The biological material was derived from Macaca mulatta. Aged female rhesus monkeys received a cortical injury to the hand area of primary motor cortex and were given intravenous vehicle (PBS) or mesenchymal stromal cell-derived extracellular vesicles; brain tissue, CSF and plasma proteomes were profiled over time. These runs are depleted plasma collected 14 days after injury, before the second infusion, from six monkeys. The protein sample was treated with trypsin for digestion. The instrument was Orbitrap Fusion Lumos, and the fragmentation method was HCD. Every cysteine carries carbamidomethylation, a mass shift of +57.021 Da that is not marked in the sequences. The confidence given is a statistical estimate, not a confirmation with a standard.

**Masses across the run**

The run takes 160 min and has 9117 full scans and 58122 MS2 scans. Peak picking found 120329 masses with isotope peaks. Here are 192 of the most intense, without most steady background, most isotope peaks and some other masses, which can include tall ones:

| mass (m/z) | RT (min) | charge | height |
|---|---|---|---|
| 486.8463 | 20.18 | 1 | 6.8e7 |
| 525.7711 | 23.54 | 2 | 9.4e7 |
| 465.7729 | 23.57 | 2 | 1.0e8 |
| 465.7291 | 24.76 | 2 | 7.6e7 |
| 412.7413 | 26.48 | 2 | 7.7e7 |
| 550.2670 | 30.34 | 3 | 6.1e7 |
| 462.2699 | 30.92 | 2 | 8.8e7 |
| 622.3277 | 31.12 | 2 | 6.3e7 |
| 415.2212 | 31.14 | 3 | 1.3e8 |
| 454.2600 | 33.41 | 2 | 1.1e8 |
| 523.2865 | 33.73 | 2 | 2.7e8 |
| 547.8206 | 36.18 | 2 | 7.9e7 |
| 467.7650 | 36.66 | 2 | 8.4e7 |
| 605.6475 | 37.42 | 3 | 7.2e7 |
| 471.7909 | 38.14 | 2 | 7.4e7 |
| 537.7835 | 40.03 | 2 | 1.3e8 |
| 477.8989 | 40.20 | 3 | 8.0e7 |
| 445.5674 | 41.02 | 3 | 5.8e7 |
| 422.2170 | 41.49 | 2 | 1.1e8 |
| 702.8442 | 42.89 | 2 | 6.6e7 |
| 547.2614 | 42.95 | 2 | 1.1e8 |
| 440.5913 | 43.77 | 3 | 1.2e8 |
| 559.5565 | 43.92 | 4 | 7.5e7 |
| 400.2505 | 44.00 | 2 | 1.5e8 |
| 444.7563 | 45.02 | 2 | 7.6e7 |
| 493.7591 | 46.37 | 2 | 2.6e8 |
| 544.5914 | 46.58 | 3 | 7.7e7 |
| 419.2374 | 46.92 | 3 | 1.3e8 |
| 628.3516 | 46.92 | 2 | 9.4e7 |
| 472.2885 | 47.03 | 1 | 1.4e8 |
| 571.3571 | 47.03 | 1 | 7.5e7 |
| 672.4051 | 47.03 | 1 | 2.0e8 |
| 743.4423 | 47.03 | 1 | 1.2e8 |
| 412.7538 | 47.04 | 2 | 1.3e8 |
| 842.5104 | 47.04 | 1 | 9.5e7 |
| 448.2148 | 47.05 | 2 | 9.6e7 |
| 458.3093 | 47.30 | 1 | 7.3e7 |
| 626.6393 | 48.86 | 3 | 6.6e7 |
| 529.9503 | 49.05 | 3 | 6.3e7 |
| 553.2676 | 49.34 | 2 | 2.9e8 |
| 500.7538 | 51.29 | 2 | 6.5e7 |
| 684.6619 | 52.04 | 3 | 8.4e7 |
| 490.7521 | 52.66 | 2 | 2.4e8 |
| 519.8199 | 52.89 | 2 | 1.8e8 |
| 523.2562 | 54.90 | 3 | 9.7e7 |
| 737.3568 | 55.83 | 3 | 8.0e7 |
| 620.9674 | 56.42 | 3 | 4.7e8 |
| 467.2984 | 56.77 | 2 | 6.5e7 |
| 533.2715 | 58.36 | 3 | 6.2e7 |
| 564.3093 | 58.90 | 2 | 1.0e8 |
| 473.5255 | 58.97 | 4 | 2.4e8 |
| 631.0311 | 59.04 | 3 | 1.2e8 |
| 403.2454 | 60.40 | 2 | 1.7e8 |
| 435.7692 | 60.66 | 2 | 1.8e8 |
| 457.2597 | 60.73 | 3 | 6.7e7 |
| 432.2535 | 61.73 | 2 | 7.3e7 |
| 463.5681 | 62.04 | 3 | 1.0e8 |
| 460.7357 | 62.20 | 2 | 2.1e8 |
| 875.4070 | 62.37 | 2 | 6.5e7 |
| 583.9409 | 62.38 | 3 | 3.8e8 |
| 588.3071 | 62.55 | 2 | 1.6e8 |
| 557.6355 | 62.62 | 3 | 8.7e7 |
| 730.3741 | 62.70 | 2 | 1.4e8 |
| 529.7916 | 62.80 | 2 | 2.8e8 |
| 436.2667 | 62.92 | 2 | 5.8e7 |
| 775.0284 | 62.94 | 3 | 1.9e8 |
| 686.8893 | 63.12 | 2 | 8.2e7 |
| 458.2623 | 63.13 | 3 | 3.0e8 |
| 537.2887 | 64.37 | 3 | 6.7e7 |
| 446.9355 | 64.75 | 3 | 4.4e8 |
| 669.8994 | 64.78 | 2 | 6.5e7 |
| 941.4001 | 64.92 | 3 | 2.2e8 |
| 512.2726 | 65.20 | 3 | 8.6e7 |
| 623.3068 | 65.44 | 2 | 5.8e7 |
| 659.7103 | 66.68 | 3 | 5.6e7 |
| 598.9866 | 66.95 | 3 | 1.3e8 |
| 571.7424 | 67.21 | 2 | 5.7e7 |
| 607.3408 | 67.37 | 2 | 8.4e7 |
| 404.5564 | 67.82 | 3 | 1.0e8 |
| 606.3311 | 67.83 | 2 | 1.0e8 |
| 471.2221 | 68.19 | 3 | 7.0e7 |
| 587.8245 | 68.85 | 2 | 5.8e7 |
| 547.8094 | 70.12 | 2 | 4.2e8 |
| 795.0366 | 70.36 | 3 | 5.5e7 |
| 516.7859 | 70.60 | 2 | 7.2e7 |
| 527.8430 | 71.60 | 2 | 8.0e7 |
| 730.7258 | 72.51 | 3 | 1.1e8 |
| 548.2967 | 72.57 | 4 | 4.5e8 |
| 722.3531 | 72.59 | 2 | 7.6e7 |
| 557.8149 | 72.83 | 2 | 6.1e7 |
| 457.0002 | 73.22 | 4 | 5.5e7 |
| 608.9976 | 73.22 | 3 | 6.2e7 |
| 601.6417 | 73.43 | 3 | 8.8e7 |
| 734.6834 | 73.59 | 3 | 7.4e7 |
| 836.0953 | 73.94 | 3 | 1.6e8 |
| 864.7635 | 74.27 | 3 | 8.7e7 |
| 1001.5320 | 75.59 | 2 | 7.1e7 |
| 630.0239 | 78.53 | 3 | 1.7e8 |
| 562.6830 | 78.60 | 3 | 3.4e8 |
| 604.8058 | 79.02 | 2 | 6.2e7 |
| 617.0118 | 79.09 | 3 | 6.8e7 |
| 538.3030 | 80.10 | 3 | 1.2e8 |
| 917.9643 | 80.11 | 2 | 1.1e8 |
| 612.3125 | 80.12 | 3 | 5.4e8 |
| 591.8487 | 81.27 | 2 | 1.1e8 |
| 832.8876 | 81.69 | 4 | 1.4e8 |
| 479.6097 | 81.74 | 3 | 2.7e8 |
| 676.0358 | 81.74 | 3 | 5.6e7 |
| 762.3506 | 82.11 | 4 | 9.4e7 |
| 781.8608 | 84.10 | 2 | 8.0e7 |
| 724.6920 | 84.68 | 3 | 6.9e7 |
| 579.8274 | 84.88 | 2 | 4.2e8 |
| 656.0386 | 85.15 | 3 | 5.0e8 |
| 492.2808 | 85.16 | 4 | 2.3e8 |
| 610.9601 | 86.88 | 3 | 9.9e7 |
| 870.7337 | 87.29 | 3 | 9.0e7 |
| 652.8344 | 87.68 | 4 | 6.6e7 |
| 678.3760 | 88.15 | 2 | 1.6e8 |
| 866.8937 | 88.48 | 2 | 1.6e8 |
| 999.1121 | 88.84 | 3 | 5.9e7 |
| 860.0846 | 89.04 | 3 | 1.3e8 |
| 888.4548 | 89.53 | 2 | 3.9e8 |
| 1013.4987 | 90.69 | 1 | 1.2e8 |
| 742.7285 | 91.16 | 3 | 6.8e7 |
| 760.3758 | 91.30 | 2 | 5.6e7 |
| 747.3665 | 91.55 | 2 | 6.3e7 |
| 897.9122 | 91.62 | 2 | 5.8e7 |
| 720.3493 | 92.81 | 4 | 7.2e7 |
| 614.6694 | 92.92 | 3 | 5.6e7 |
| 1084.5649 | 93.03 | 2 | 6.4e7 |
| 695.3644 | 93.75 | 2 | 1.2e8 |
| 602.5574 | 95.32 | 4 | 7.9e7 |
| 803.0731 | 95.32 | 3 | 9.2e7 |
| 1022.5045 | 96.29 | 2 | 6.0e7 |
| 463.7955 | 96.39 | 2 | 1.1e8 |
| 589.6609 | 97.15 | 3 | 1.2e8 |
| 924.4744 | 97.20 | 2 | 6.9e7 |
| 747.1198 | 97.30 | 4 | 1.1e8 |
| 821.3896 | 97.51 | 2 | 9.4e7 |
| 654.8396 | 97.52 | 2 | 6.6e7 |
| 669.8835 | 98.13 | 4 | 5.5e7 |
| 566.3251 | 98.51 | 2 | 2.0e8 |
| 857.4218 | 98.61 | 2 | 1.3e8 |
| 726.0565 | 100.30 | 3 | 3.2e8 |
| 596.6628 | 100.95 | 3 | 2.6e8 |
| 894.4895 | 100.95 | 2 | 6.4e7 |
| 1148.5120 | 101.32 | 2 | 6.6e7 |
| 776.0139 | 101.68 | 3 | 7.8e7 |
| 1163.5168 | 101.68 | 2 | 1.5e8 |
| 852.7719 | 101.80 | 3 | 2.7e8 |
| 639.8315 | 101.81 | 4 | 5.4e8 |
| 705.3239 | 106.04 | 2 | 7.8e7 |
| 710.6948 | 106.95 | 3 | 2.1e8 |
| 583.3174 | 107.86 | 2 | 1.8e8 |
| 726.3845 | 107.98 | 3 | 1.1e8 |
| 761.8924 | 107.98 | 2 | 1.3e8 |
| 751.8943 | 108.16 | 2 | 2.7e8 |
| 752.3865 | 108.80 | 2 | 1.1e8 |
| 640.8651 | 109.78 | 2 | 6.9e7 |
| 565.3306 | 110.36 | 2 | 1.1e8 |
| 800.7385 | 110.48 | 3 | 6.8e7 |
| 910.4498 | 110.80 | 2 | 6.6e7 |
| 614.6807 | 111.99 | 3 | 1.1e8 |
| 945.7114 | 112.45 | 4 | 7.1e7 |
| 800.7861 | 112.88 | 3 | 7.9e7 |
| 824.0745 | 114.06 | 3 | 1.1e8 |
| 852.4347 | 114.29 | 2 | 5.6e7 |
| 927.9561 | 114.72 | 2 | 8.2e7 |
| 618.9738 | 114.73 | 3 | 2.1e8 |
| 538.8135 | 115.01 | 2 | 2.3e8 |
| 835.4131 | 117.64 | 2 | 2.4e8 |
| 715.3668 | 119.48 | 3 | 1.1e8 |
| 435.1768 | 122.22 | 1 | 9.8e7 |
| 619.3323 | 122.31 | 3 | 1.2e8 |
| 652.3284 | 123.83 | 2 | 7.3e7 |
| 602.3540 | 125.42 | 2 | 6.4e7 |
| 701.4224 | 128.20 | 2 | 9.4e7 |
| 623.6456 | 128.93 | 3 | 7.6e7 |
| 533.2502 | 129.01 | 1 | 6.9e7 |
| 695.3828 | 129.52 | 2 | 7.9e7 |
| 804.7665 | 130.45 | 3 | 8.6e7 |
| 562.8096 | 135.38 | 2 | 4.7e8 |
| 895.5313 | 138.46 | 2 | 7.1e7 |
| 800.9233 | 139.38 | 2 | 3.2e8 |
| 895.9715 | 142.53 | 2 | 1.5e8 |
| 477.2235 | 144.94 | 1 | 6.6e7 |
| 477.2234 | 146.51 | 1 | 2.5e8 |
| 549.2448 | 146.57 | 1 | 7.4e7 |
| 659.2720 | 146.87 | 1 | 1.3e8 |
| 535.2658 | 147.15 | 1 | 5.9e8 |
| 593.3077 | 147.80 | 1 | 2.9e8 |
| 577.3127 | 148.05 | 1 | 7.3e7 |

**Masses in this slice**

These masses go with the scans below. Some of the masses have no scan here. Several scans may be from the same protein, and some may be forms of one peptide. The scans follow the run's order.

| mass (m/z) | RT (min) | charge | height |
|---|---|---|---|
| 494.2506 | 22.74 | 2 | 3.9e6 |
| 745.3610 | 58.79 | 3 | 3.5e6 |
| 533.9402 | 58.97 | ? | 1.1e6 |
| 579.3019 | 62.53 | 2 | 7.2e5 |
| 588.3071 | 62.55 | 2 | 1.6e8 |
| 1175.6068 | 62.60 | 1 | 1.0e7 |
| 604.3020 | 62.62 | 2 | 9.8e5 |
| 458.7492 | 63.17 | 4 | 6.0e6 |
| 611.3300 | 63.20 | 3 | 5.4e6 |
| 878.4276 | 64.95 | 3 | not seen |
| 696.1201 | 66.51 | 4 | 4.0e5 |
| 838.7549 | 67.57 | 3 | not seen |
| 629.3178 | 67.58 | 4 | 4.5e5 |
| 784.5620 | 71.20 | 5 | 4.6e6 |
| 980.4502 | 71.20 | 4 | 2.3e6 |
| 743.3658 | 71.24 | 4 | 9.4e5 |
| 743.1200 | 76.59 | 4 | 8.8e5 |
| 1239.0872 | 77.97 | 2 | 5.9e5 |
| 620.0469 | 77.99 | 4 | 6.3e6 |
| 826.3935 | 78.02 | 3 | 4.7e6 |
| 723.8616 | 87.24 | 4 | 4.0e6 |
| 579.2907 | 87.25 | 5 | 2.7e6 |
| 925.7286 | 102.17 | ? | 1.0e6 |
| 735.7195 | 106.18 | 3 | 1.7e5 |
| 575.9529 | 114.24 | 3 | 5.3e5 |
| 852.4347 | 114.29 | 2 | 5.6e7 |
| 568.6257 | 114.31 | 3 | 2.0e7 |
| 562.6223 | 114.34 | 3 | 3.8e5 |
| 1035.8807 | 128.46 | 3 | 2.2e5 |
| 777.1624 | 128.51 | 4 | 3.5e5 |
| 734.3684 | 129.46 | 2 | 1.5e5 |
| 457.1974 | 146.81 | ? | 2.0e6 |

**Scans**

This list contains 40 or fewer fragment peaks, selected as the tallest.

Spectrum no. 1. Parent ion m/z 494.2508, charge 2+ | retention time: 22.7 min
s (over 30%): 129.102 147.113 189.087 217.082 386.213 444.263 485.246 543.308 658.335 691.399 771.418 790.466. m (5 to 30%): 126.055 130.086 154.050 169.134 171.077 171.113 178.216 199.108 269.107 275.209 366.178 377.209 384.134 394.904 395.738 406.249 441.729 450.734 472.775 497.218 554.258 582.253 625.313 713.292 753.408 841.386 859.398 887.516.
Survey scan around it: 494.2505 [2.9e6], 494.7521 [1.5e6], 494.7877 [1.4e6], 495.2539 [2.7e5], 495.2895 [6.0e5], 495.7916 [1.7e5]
Best hit: SELDHMKK 99%
From: Mannose-binding protein C (MBL1, A0A5F7ZTL1)
Fragment assignments:
y1-H2O	129.102
y1-NH3	130.086
y1	147.113
a2	189.087
b2	217.082
internal HM	269.107
y2	275.209
internal LDH	366.178
y6-H2O 2+	377.209
internal DHM	384.134
y6 2+	386.213
y3	406.249
y7-H2O 2+	441.729
y7 2+	450.734
parent-H2O 2+	485.246
internal LDHM	497.218
y4	543.308
a5	554.258
b5	582.253
y5	658.335
b6	713.292
y6-H2O	753.408
y6	771.418
b7	841.386

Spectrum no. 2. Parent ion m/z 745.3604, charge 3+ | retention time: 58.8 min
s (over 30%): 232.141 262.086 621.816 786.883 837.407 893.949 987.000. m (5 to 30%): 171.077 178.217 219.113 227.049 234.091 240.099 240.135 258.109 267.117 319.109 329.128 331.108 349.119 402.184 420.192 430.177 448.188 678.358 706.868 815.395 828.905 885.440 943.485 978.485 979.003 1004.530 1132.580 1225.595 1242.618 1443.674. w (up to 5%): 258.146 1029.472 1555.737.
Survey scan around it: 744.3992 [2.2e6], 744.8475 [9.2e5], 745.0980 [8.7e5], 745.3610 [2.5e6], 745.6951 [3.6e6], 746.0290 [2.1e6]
Best hit: TCSVITCGIPVTNGTP(ox)GRDGR 35%
From: Mannose-binding protein C (MBL1, A0A5F7ZTL1), if the peptide is right
Fragment assignments:
internal P(ox)G	171.077
y2	232.141
a2	234.091
b2	262.086
internal TCG	319.109
b3-H2O	331.108
b3	349.119
a4	420.192
b4-H2O	430.177
b4	448.188
y12 2+	621.816
y13 2+	678.358
y14 2+	706.868
y15 2+	786.883
y16 2+	837.407
y17-NH3 2+	885.440
y17 2+	893.949
y18 2+	943.485
y19-NH3 2+	978.485
y19 2+	987.000
y10-NH3	1029.472
y12-NH3	1225.595
y12	1242.618
b14-NH3	1443.674
y15-NH3	1555.737

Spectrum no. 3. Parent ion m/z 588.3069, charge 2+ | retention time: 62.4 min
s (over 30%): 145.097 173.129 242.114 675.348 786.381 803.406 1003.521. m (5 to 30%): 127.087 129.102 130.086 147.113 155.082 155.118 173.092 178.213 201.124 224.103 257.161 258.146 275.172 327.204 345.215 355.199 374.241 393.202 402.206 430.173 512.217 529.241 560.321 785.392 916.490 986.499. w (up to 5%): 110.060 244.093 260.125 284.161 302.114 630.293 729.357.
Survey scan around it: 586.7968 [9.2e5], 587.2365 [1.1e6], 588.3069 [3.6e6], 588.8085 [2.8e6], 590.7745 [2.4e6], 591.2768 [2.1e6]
Best hit: ATSIQDWVQK 99%
From: Haptoglobin (HP, H9Z8D4)
Fragment assignments:
y1-H2O	129.102
y1-NH3	130.086
a2	145.097
y1	147.113
b2-H2O	155.082
b2	173.092
internal SI-CO	173.129
internal SI	201.124
b3-H2O	242.114
internal QD	244.093
y2-H2O	257.161
y2-NH3	258.146
b3	260.125
y2	275.172
internal DW	302.114
b4-H2O	355.199
y3	374.241
y6-H2O 2+	393.202
y6 2+	402.206
internal QDW	430.173
internal QDWV	529.241
y4	560.321
y5	675.348
y6-H2O	785.392
y6-NH3	786.381
y6	803.406
y7	916.490
y8-NH3	986.499
y8	1003.521

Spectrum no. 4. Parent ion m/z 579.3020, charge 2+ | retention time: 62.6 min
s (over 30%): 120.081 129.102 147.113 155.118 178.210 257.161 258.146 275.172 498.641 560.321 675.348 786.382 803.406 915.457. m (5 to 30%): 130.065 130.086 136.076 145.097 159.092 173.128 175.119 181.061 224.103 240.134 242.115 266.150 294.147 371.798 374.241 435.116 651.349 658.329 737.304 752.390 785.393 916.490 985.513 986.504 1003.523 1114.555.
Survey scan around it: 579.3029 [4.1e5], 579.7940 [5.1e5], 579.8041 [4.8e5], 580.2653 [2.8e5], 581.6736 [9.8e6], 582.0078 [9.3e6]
Relative to scan 3, this peptide measures about 18.01 Da lighter. The peaks in common include scan 3's y1, y2, y3, y4, y5, y6, y7 and y8. Shifted by that mass: scan 3's b3 to 242.115.
Best hit: AT(-h2o)SIQDWVQK 70% / ATS(-h2o)IQDWVQK 15%
From: Haptoglobin (HP, H9Z8D4)
Fragment assignments for the leading candidate:
y1-H2O	129.102
y1-NH3	130.086
y1	147.113
Imm-W	159.092
b3-H2O	224.103
b3	242.115
y2-H2O	257.161
y2-NH3	258.146
y2	275.172
y3	374.241
y4	560.321
y5	675.348
y6-H2O	785.393
y6-NH3	786.382
y6	803.406
y7	916.490
y8-H2O	985.513
y8-NH3	986.504
y8	1003.523

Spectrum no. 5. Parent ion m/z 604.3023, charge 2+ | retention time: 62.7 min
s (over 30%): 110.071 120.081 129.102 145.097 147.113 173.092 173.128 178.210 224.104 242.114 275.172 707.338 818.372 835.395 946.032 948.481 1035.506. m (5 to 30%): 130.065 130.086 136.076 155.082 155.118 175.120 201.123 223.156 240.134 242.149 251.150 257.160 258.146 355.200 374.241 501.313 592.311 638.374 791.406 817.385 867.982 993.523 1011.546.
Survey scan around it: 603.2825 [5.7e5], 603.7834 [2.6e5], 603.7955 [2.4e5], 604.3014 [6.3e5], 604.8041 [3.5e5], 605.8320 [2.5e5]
Against scan 3, the neutral mass is about 31.99 Da heavier. Recurring here: scan 3's b2, y1, y2 and y3. Shifted by that mass: that scan's y4 to 592.311, y5 to 707.338, y6 to 835.395, y7 to 948.481, y8 to 1035.506.
Best hit: ATSIQDW(diox)VQK 90%
From: Haptoglobin (HP, H9Z8D4)
Fragment assignments:
y1-H2O	129.102
y1-NH3	130.086
a2	145.097
y1	147.113
b2-H2O	155.082
b2	173.092
internal SI-CO	173.128
internal SI	201.123
b3-H2O	242.114
internal IQ	242.149
y2-H2O	257.160
y2-NH3	258.146
y2	275.172
b4-H2O	355.200
y3	374.241
y4	592.311
y5	707.338
y6-H2O	817.385
y6-NH3	818.372
y6	835.395
y7	948.481
y8	1035.506

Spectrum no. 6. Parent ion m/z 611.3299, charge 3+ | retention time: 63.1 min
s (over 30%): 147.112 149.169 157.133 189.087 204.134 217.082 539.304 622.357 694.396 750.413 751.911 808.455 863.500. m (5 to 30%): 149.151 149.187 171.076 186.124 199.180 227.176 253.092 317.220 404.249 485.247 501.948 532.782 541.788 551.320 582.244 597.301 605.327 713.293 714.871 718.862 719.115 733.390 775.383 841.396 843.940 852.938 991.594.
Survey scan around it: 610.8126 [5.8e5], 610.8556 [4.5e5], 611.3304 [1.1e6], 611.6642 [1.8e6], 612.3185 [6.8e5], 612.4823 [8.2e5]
Compared with scan 1, the neutral mass is about 844.48 Da heavier. Shared peaks include scan 1's b2, b5, b6, b7 and y1. Shifted by that mass, divided by the ion's charge: scan 1's y6 2+ to 808.455 (y14 2+ here).
Best hit: SELDHMKKLQAFSLGK 99%
From: Mannose-binding protein C (MBL1, A0A5F7ZTL1)
Fragment assignments:
y1	147.112
y2-H2O	186.124
a2	189.087
y2	204.134
b2	217.082
internal DH	253.092
y3	317.220
y4	404.249
b8 2+	485.247
b9-H2O 2+	532.782
y14 3+	539.304
b9 2+	541.788
y5	551.320
b5	582.244
b10-NH3 2+	597.301
parent-H2O 3+	605.327
y6	622.357
y12 2+	694.396
b6	713.293
b12 2+	714.871
y7-NH3	733.390
y7	750.413
y13 2+	751.911
y14 2+	808.455
b7	841.396
y8	863.500
y9	991.594

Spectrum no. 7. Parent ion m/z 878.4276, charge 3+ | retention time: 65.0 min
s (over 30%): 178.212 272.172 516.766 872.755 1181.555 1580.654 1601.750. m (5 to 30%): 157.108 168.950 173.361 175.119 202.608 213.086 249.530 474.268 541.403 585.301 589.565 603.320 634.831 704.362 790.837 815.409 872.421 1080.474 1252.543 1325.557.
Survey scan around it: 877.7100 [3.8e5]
Best hit: RDQTIRFDHVITNMNNNYEPR 90%
From: Complement C1q B chain (C1QB, G7MHG1)
Fragment assignments:
y1-H2O	157.108
y1	175.119
y2	272.172
b8 2+	516.766
b9 2+	585.301
b10 2+	634.831
parent-H2O 3+	872.421
parent-NH3 3+	872.755
b19 2+	1181.555
y10	1252.543
y13	1601.750

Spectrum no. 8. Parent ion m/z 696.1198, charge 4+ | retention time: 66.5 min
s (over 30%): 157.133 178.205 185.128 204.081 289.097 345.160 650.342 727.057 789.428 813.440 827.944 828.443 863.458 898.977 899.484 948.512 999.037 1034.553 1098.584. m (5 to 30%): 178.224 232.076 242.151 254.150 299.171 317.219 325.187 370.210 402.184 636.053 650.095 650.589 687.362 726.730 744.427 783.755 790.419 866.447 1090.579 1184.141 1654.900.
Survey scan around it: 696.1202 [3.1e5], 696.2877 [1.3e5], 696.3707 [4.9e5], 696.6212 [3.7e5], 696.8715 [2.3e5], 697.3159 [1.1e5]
Best hit: ALCAGLQATVAAPKNAEENKAIQDVAK 90%
From: Mannose-binding protein C (MBL1, A0A5F7ZTL1)
Fragment assignments:
a2	157.133
b2	185.128
internal CA-CO	204.081
internal CA	232.076
internal LQ	242.151
internal CAG	289.097
internal GLQ	299.171
y3	317.219
b3	345.160
internal AGLQ	370.210
y7	744.427
y23 3+	789.428
y15 2+	827.944
y15 2+ isotope	828.443
y16 2+	863.458
y25 3+	866.447
y17 2+	898.977
y17 2+ isotope	899.484
y18 2+	948.512
y19 2+	999.037
y20 2+	1034.553
y21 2+	1098.584

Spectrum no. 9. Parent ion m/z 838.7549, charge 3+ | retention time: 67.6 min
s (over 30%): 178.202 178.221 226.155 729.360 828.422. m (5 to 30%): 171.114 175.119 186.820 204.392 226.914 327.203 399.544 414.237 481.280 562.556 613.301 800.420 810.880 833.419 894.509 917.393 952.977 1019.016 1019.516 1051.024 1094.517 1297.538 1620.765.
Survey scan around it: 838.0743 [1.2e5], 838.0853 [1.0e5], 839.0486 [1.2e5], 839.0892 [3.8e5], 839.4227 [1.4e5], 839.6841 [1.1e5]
Best hit: TPKSPVGVQPILNEHTFCAGM(ox)SK 60%
From: Haptoglobin (HP, H9Z8D4), if the peptide is right
Fragment assignments:
a2	171.114
b3	327.203
b4	414.237
internal PVGVQ	481.280
y14 2+	810.880
b9	894.509
y8	917.393
y19-CH4SO 2+	1019.016
y19-CH4SO 2+ isotope	1019.516
y19 2+	1051.024
y11	1297.538
y14	1620.765

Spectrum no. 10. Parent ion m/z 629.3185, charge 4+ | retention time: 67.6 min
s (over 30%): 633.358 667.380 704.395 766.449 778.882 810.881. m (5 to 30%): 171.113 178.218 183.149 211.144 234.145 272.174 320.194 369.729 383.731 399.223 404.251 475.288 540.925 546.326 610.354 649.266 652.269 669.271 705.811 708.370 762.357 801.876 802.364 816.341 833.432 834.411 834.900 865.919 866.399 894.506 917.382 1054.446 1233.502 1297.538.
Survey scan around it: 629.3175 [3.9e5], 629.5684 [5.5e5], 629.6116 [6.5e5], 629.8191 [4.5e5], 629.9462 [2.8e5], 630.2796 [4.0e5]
Best hit: TPKSPVGVQPILNEHTFCAGM(ox)SK 99%
From: Haptoglobin (HP, H9Z8D4)
Fragment assignments:
a2	171.113
internal PI-CO	183.149
internal PI	211.144
y2	234.145
b8 2+	383.731
y14 3+	540.925
b6	610.354
y11 2+	649.266
b7	667.380
y6	669.271
y12 2+	705.811
y13 2+	762.357
b8	766.449
y14-CH4SO 2+	778.882
y14-H2O 2+	801.876
y14-NH3 2+	802.364
y14 2+	810.881
y7	816.341
y15-H2O 2+	865.919
y15-NH3 2+	866.399
b9	894.506
y8	917.382
y9	1054.446
y11	1297.538

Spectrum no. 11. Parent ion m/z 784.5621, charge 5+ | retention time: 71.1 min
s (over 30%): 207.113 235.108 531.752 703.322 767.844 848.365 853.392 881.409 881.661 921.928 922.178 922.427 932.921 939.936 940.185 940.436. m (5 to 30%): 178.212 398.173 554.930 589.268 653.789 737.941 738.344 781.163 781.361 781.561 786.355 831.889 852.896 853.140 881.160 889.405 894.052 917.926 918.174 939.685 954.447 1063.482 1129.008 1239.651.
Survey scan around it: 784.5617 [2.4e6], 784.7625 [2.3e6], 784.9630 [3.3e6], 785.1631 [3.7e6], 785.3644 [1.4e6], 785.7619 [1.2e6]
Best hit: YAYLLRPSQFHGEACNFSDKEVEDCVTNRPCR 40%
Fragment assignments:
a2	207.113
b2	235.108
b3	398.173
y8 2+	531.752
y13 3+	554.930
y9 2+	589.268
y10 2+	653.789
y11 2+	703.322
y12 2+	767.844
parent-NH3 5+	781.163
parent-NH3 5+ isotope	781.361
parent-NH3 5+ 2nd isotope	781.561
y13 2+	831.889
y21 3+	848.365
y14 2+	889.405
y22 3+	894.052
y15 2+	932.921
b16 2+	954.447
y17 2+	1063.482
b19 2+	1129.008
b10	1239.651

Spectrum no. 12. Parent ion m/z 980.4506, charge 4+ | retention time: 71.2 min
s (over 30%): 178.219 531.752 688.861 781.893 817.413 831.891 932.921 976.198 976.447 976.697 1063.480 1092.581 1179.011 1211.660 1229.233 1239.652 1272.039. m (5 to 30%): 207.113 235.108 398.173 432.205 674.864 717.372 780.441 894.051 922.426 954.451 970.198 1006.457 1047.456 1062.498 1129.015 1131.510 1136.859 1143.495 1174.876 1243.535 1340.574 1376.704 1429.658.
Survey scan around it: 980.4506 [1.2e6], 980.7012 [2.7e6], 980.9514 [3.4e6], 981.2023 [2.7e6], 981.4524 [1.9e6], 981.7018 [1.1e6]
Best hit: YAYLLRPSQFHGEACNFSDKEVEDCVTNRPCR 75%
Fragment assignments:
a2	207.113
b2	235.108
b3	398.173
y3	432.205
y8 2+	531.752
b11 2+	688.861
b12 2+	717.372
b6	780.441
b13 2+	781.893
b14 2+	817.413
y13 2+	831.891
y22 3+	894.051
y15 2+	932.921
b16 2+	954.451
parent-NH3 4+	976.198
parent-NH3 4+ isotope	976.447
parent-NH3 4+ 2nd isotope	976.697
y16 2+	1006.457
y8	1062.498
y17 2+	1063.480
b9	1092.581
b19 2+	1129.015
y28 3+	1136.859
y18 2+	1143.495
y19 2+	1179.011
a10	1211.660
b10	1239.652
y20 2+	1243.535
y21 2+	1272.039
y22 2+	1340.574
b11	1376.704

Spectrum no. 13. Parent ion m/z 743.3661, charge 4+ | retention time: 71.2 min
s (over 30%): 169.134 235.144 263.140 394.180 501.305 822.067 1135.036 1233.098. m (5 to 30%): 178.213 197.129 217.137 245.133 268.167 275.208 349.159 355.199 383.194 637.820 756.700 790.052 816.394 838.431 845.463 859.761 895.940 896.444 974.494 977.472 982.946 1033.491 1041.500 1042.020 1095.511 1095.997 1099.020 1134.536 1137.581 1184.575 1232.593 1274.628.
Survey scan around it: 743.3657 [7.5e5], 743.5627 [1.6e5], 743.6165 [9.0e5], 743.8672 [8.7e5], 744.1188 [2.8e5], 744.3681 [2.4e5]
Best hit: YVMLPVADQYN(deam)CIKHYEGSTVPEKK 98%
From: Haptoglobin (HP, H9Z8D4)
Fragment assignments:
internal PV-CO	169.134
internal PV	197.129
a2	235.144
b2-H2O	245.133
b2	263.140
internal PVA	268.167
y2	275.208
internal PEK	355.199
internal PVAD	383.194
b3	394.180
y4	501.305
y11 2+	637.820
y19 3+	756.700
y21 3+	822.067
y14 2+	838.431
y8	845.463
y22 3+	859.761
y15 2+	895.940
y15 2+ isotope	896.444
y16 2+	977.472
y17 2+	1041.500
y18 2+	1099.020
y19 2+	1134.536
y19 2+ isotope	1135.036
y10	1137.581
y21 2+	1232.593
y21 2+ isotope	1233.098
y11	1274.628

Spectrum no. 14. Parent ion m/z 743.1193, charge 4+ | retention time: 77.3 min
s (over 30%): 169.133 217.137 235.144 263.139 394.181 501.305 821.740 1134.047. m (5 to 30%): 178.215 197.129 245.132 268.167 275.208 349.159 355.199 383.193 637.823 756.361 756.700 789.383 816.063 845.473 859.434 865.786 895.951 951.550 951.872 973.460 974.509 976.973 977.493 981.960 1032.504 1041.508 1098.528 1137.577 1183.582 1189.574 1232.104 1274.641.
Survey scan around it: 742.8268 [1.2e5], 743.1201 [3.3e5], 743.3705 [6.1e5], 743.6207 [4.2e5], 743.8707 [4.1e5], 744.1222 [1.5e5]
Relative to scan 13, this peptide measures about 0.99 Da lighter. Shared peaks include scan 13's b2, b3, y2, y4, y8, y10, y11 and y11 2+. Moved by the same mass, divided by the ion's charge: scan 13's y16 2+ to 976.973, y18 2+ to 1098.528, y19 2+ to 1134.047, y19 3+ to 756.361, y21 2+ to 1232.104.
Best hit: YVMLPVADQYNCIKHYEGSTVPEKK 99%
From: Haptoglobin (HP, H9Z8D4)
Fragment assignments:
internal PV-CO	169.133
internal PV	197.129
a2	235.144
b2-H2O	245.132
b2	263.139
internal PVA	268.167
y2	275.208
internal PEK	355.199
internal PVAD	383.193
b3	394.181
y4	501.305
y11 2+	637.823
y19 3+	756.361
y19 3+ isotope	756.700
y20 3+	789.383
y21 3+	821.740
y8	845.473
y22 3+	859.434
y9	974.509
y16 2+	976.973
y17-NH3 2+	1032.504
y18 2+	1098.528
y19 2+	1134.047
y10	1137.577
y20 2+	1183.582
y21 2+	1232.104
y11	1274.641

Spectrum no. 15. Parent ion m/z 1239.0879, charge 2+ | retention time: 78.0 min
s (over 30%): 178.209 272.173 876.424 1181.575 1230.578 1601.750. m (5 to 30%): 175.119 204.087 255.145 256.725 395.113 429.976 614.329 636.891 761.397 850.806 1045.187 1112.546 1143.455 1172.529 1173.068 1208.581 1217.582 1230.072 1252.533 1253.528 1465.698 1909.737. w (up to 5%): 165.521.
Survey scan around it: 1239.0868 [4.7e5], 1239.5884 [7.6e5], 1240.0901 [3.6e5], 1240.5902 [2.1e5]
Compared with scan 7, the neutral mass is about 156.10 Da lighter. The peaks in common include scan 7's y1, y2, y10 and y13.
Best hit: DQTIRFDHVITNMNNNYEPR 90%
From: Complement C1q B chain (C1QB, G7MHG1)
Fragment assignments:
y1	175.119
y2-NH3	255.145
y2	272.173
b5	614.329
b6	761.397
b7	876.424
b9	1112.546
y19-NH3 2+	1173.068
y19 2+	1181.575
parent-H2O 2+	1230.072
parent-NH3 2+	1230.578
y10	1252.533
y10 isotope	1253.528
y13	1601.750

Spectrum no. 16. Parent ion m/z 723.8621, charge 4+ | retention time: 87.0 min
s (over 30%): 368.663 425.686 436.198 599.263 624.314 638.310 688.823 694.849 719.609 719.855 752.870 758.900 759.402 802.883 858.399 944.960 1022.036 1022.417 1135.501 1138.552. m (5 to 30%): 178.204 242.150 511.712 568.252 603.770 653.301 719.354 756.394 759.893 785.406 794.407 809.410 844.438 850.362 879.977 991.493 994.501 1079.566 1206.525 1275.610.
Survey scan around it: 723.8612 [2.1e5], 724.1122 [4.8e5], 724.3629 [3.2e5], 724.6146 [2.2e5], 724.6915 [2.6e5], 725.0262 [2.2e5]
Best hit: SSTSPDRIFFHLKAVALGDGGHYTCR 75%
Fragment assignments:
internal AVA	242.150
y5 2+	368.663
y7 2+	425.686
y3	436.198
y9 2+	511.712
y10 2+	568.252
y4	599.263
y11 2+	603.770
b11 2+	638.310
y12 2+	653.301
y13 2+	688.823
b12 2+	694.849
parent-H2O 4+	719.354
parent-NH3 4+	719.609
parent-NH3 4+ isotope	719.855
y14 2+	752.870
b13 2+	758.900
b13 2+ isotope	759.402
b14-H2O 2+	785.406
y15 2+	809.410
y7	850.362
b9	991.493
b19 2+	1022.036
y9	1022.417
y10	1135.501
b10	1138.552
y11	1206.525
b11	1275.610

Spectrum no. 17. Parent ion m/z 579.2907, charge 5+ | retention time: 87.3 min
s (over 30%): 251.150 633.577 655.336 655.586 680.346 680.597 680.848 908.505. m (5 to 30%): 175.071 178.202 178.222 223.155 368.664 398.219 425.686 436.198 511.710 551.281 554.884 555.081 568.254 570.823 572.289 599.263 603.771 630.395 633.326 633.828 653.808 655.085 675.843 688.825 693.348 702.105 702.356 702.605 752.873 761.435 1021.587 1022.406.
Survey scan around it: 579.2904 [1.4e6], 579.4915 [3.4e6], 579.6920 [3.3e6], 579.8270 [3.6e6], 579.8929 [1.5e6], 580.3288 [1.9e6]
Best hit: SSTSPDRIFFHLKAVALGDGGHYTCR 40%
Fragment assignments:
b2	175.071
y5 2+	368.664
y7 2+	425.686
y3	436.198
y9 2+	511.710
y10 2+	568.254
y4	599.263
y11 2+	603.771
y13 2+	688.825
y14 2+	752.873
y9	1022.406

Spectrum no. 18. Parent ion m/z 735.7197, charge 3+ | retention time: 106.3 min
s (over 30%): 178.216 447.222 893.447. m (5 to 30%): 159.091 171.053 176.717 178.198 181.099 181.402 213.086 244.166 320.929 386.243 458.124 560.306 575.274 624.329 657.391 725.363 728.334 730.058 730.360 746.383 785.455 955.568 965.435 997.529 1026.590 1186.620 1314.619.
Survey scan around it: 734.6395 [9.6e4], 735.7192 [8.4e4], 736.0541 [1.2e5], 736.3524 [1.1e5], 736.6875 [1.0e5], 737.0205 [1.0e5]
Best hit: M(ox)PFSEVKALCAGLQATVAAPK 90%
From: Mannose-binding protein C (MBL1, A0A5F7ZTL1)
Fragment assignments:
b2-CH4SO	181.099
y2	244.166
y4	386.243
y7	657.391
y8	785.455
y10	955.568
y11	1026.590
y12	1186.620
Probable co-eluting peptide: EGFGHLSPTGTTEFWLGNEK [z=3] - y4 447.222, y5 560.306, b7 728.334, y6 746.383

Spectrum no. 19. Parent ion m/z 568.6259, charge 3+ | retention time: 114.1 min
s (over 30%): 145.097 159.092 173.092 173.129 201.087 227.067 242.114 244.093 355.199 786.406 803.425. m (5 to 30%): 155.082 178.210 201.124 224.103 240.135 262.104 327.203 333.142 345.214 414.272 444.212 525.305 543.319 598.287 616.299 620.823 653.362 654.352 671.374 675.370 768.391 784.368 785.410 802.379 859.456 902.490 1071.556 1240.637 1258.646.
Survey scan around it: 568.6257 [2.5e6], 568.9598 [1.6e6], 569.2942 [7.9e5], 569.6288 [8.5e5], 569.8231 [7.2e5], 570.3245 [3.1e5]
Against scan 3, the neutral mass is about 528.26 Da heavier. Shared peaks include that scan's b2. Moved by the same mass: that scan's y1 to 675.370 (y6 here), y2 to 803.425 (y7 here), y3 to 902.490 (y8 here).
Best hit: ATSIQDWVQKTIAEN 99%
From: Haptoglobin (HP, H9Z8D4)
Fragment assignments:
a2	145.097
b2-H2O	155.082
Imm-W	159.092
b2	173.092
internal SI-CO	173.129
internal AE	201.087
internal SI	201.124
b3-H2O	242.114
y2-H2O	244.093
y2	262.104
y3	333.142
b4-H2O	355.199
internal KTIA	414.272
internal SIQD	444.212
b6-H2O	598.287
b6	616.299
b11-H2O 2+	620.823
y6	675.370
b7-H2O	784.368
y7-H2O	785.410
b14 2+	786.406
b7	802.379
y7	803.425
y8	902.490
y9-NH3	1071.556
b11-H2O	1240.637
b11	1258.646

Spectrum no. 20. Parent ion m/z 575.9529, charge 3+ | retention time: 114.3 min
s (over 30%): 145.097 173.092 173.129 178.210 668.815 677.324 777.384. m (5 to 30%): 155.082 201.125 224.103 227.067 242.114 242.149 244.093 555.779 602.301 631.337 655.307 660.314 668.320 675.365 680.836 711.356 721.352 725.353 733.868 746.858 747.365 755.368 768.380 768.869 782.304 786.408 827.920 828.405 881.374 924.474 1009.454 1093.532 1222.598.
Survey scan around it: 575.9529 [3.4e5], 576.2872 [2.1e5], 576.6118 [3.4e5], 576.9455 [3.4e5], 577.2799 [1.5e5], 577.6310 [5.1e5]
Best hit: no reliable match

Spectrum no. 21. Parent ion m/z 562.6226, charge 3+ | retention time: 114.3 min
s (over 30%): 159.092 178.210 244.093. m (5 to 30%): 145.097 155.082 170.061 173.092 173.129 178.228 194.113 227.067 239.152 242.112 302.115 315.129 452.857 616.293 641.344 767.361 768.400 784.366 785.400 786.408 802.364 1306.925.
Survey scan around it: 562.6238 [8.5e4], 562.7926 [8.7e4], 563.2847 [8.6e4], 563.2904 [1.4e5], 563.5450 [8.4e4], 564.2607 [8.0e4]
Best hit: ATSIQDWVQKTIAE(-h2o)N 35%
From: Haptoglobin (HP, H9Z8D4), if the peptide is right
Fragment assignments:
a2	145.097
b2-H2O	155.082
Imm-W	159.092
b2	173.092
y2-NH3	227.067
b3-H2O	242.112
y2	244.093
internal DW	302.115
y3	315.129
b6	616.293
y7-NH3	768.400
b7-H2O	784.366
y7	785.400
b7	802.364

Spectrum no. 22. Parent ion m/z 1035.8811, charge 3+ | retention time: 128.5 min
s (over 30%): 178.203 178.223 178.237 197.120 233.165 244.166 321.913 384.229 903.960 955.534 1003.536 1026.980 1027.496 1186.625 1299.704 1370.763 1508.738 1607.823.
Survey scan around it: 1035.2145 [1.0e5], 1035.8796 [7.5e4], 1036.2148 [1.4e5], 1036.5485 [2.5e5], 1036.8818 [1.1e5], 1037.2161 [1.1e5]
Best hit: LFVTNGERMPFSEVKALCAGLQATVAAPK 60%
From: Mannose-binding protein C (MBL1, A0A5F7ZTL1), if the peptide is right
Fragment assignments:
a2	233.165
y2	244.166
y8-H2O 2+	384.229
b16 2+	903.960
y12	1186.625
y13	1299.704
y14	1370.763
b13	1508.738

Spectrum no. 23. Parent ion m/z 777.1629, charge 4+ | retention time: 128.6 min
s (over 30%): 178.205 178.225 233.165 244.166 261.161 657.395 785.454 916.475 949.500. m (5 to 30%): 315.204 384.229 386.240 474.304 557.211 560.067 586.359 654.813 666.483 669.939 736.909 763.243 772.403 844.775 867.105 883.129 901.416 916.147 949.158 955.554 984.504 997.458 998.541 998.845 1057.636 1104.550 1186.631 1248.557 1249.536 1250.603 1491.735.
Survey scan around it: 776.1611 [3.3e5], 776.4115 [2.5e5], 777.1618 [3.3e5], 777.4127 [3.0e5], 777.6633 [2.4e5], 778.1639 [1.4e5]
Against scan 18, this peptide measures about 900.49 Da heavier. The peaks in common include that scan's y2, y4, y7, y8, y10 and y12.
Best hit: LFVTNGERMPFSEVKALCAGLQATVAAPK 90%
From: Mannose-binding protein C (MBL1, A0A5F7ZTL1)
Fragment assignments:
a2	233.165
y2	244.166
b2	261.161
y3	315.204
y8-H2O 2+	384.229
y4	386.240
y6	586.359
y7	657.395
y8	785.454
y26 3+	916.147
y26 3+ isotope	916.475
y27 3+	949.158
y27 3+ isotope	949.500
y10	955.554
b20 2+	1104.550
y12	1186.631

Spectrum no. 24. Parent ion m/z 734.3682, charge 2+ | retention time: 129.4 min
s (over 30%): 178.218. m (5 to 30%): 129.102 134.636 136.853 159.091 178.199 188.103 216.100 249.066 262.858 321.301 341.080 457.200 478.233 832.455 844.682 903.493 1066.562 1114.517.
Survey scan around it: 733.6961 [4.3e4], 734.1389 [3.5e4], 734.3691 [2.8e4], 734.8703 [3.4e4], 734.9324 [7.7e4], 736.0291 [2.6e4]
Best hit: NTWYAAGILSFD(-h2o)K 20% / NTWYAAGILS(-h2o)FDK 15%
From: Haptoglobin (HP, H9Z8D4), if the peptide is right
Fragment assignments for the leading candidate:
y1-H2O	129.102
Imm-W	159.091
a2	188.103
b2	216.100
y4	478.233
y8	832.455
y9	903.493
y10	1066.562

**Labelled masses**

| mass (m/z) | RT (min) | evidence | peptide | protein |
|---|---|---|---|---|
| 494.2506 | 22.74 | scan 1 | SELDHMKK | MBL1 |
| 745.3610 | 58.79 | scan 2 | TCSVITCGIPVTNGTP(ox)GRDGR (only a guess) | MBL1, if the peptide is right |
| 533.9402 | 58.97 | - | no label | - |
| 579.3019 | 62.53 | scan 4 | AT(-h2o)SIQDWVQK (site uncertain) | Haptoglobin (H9Z8D4) |
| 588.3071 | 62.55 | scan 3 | ATSIQDWVQK | Haptoglobin (H9Z8D4) |
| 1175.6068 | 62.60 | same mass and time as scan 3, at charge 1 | ATSIQDWVQK | Haptoglobin (H9Z8D4) |
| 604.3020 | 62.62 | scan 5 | ATSIQDW(diox)VQK | Haptoglobin (H9Z8D4) |
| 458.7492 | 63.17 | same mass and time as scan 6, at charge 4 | SELDHMKKLQAFSLGK | MBL1 |
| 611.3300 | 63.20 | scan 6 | SELDHMKKLQAFSLGK | MBL1 |
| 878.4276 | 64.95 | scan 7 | RDQTIRFDHVITNMNNNYEPR | C1QB |
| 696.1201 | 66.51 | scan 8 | ALCAGLQATVAAPKNAEENKAIQDVAK | MBL1 |
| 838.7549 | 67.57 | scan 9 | TPKSPVGVQPILNEHTFCAGM(ox)SK (uncertain) | Haptoglobin (H9Z8D4), if the peptide is right |
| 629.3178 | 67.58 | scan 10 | TPKSPVGVQPILNEHTFCAGM(ox)SK | Haptoglobin (H9Z8D4) |
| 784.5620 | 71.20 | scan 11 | YAYLLRPSQFHGEACNFSDKEVEDCVTNRPCR (only a guess) | - |
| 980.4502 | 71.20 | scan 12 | YAYLLRPSQFHGEACNFSDKEVEDCVTNRPCR (uncertain) | - |
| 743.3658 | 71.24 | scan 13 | YVMLPVADQYN(deam)CIKHYEGSTVPEKK | Haptoglobin (H9Z8D4) |
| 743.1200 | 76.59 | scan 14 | YVMLPVADQYNCIKHYEGSTVPEKK | Haptoglobin (H9Z8D4) |
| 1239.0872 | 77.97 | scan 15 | DQTIRFDHVITNMNNNYEPR | C1QB |
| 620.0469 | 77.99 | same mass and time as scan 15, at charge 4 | DQTIRFDHVITNMNNNYEPR | C1QB |
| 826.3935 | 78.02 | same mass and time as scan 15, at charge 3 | DQTIRFDHVITNMNNNYEPR | C1QB |
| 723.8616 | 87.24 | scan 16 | SSTSPDRIFFHLKAVALGDGGHYTCR (uncertain) | - |
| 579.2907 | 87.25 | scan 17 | SSTSPDRIFFHLKAVALGDGGHYTCR (only a guess) | - |
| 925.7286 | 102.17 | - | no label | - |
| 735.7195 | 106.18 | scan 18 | M(ox)PFSEVKALCAGLQATVAAPK | MBL1 |
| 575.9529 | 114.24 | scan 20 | no label | - |
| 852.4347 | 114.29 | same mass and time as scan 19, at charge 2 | ATSIQDWVQKTIAEN | Haptoglobin (H9Z8D4) |
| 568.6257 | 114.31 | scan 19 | ATSIQDWVQKTIAEN | Haptoglobin (H9Z8D4) |
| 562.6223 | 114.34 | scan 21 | ATSIQDWVQKTIAE(-h2o)N (only a guess) | Haptoglobin (H9Z8D4), if the peptide is right |
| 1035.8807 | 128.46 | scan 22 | LFVTNGERMPFSEVKALCAGLQATVAAPK (uncertain) | MBL1, if the peptide is right |
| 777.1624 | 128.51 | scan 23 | LFVTNGERMPFSEVKALCAGLQATVAAPK | MBL1 |
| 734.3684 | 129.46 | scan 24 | NTWYAAGILSFD(-h2o)K (only a guess) | Haptoglobin (H9Z8D4), if the peptide is right |
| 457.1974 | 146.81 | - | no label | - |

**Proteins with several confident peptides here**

- Scans 1, 6, 8, 18 and 23: 5 peptides of Mannose-binding protein C (MBL1, A0A5F7ZTL1). These scans cover residues 118-133 and 139-180 of its 275 residues. Scans 2 and 22 may belong here too.
- Scans 3, 4, 5, 10, 13, 14 and 19: 4 peptides of Haptoglobin (HP, H9Z8D4). These scans cover residues 239-286 and 333-347 of its 347 residues. Scans 9, 21 and 24 may belong here too.
- Scans 7 and 15: 2 peptides of Complement C1q B chain (C1QB, G7MHG1). These scans cover residues 136-156 of its 253 residues.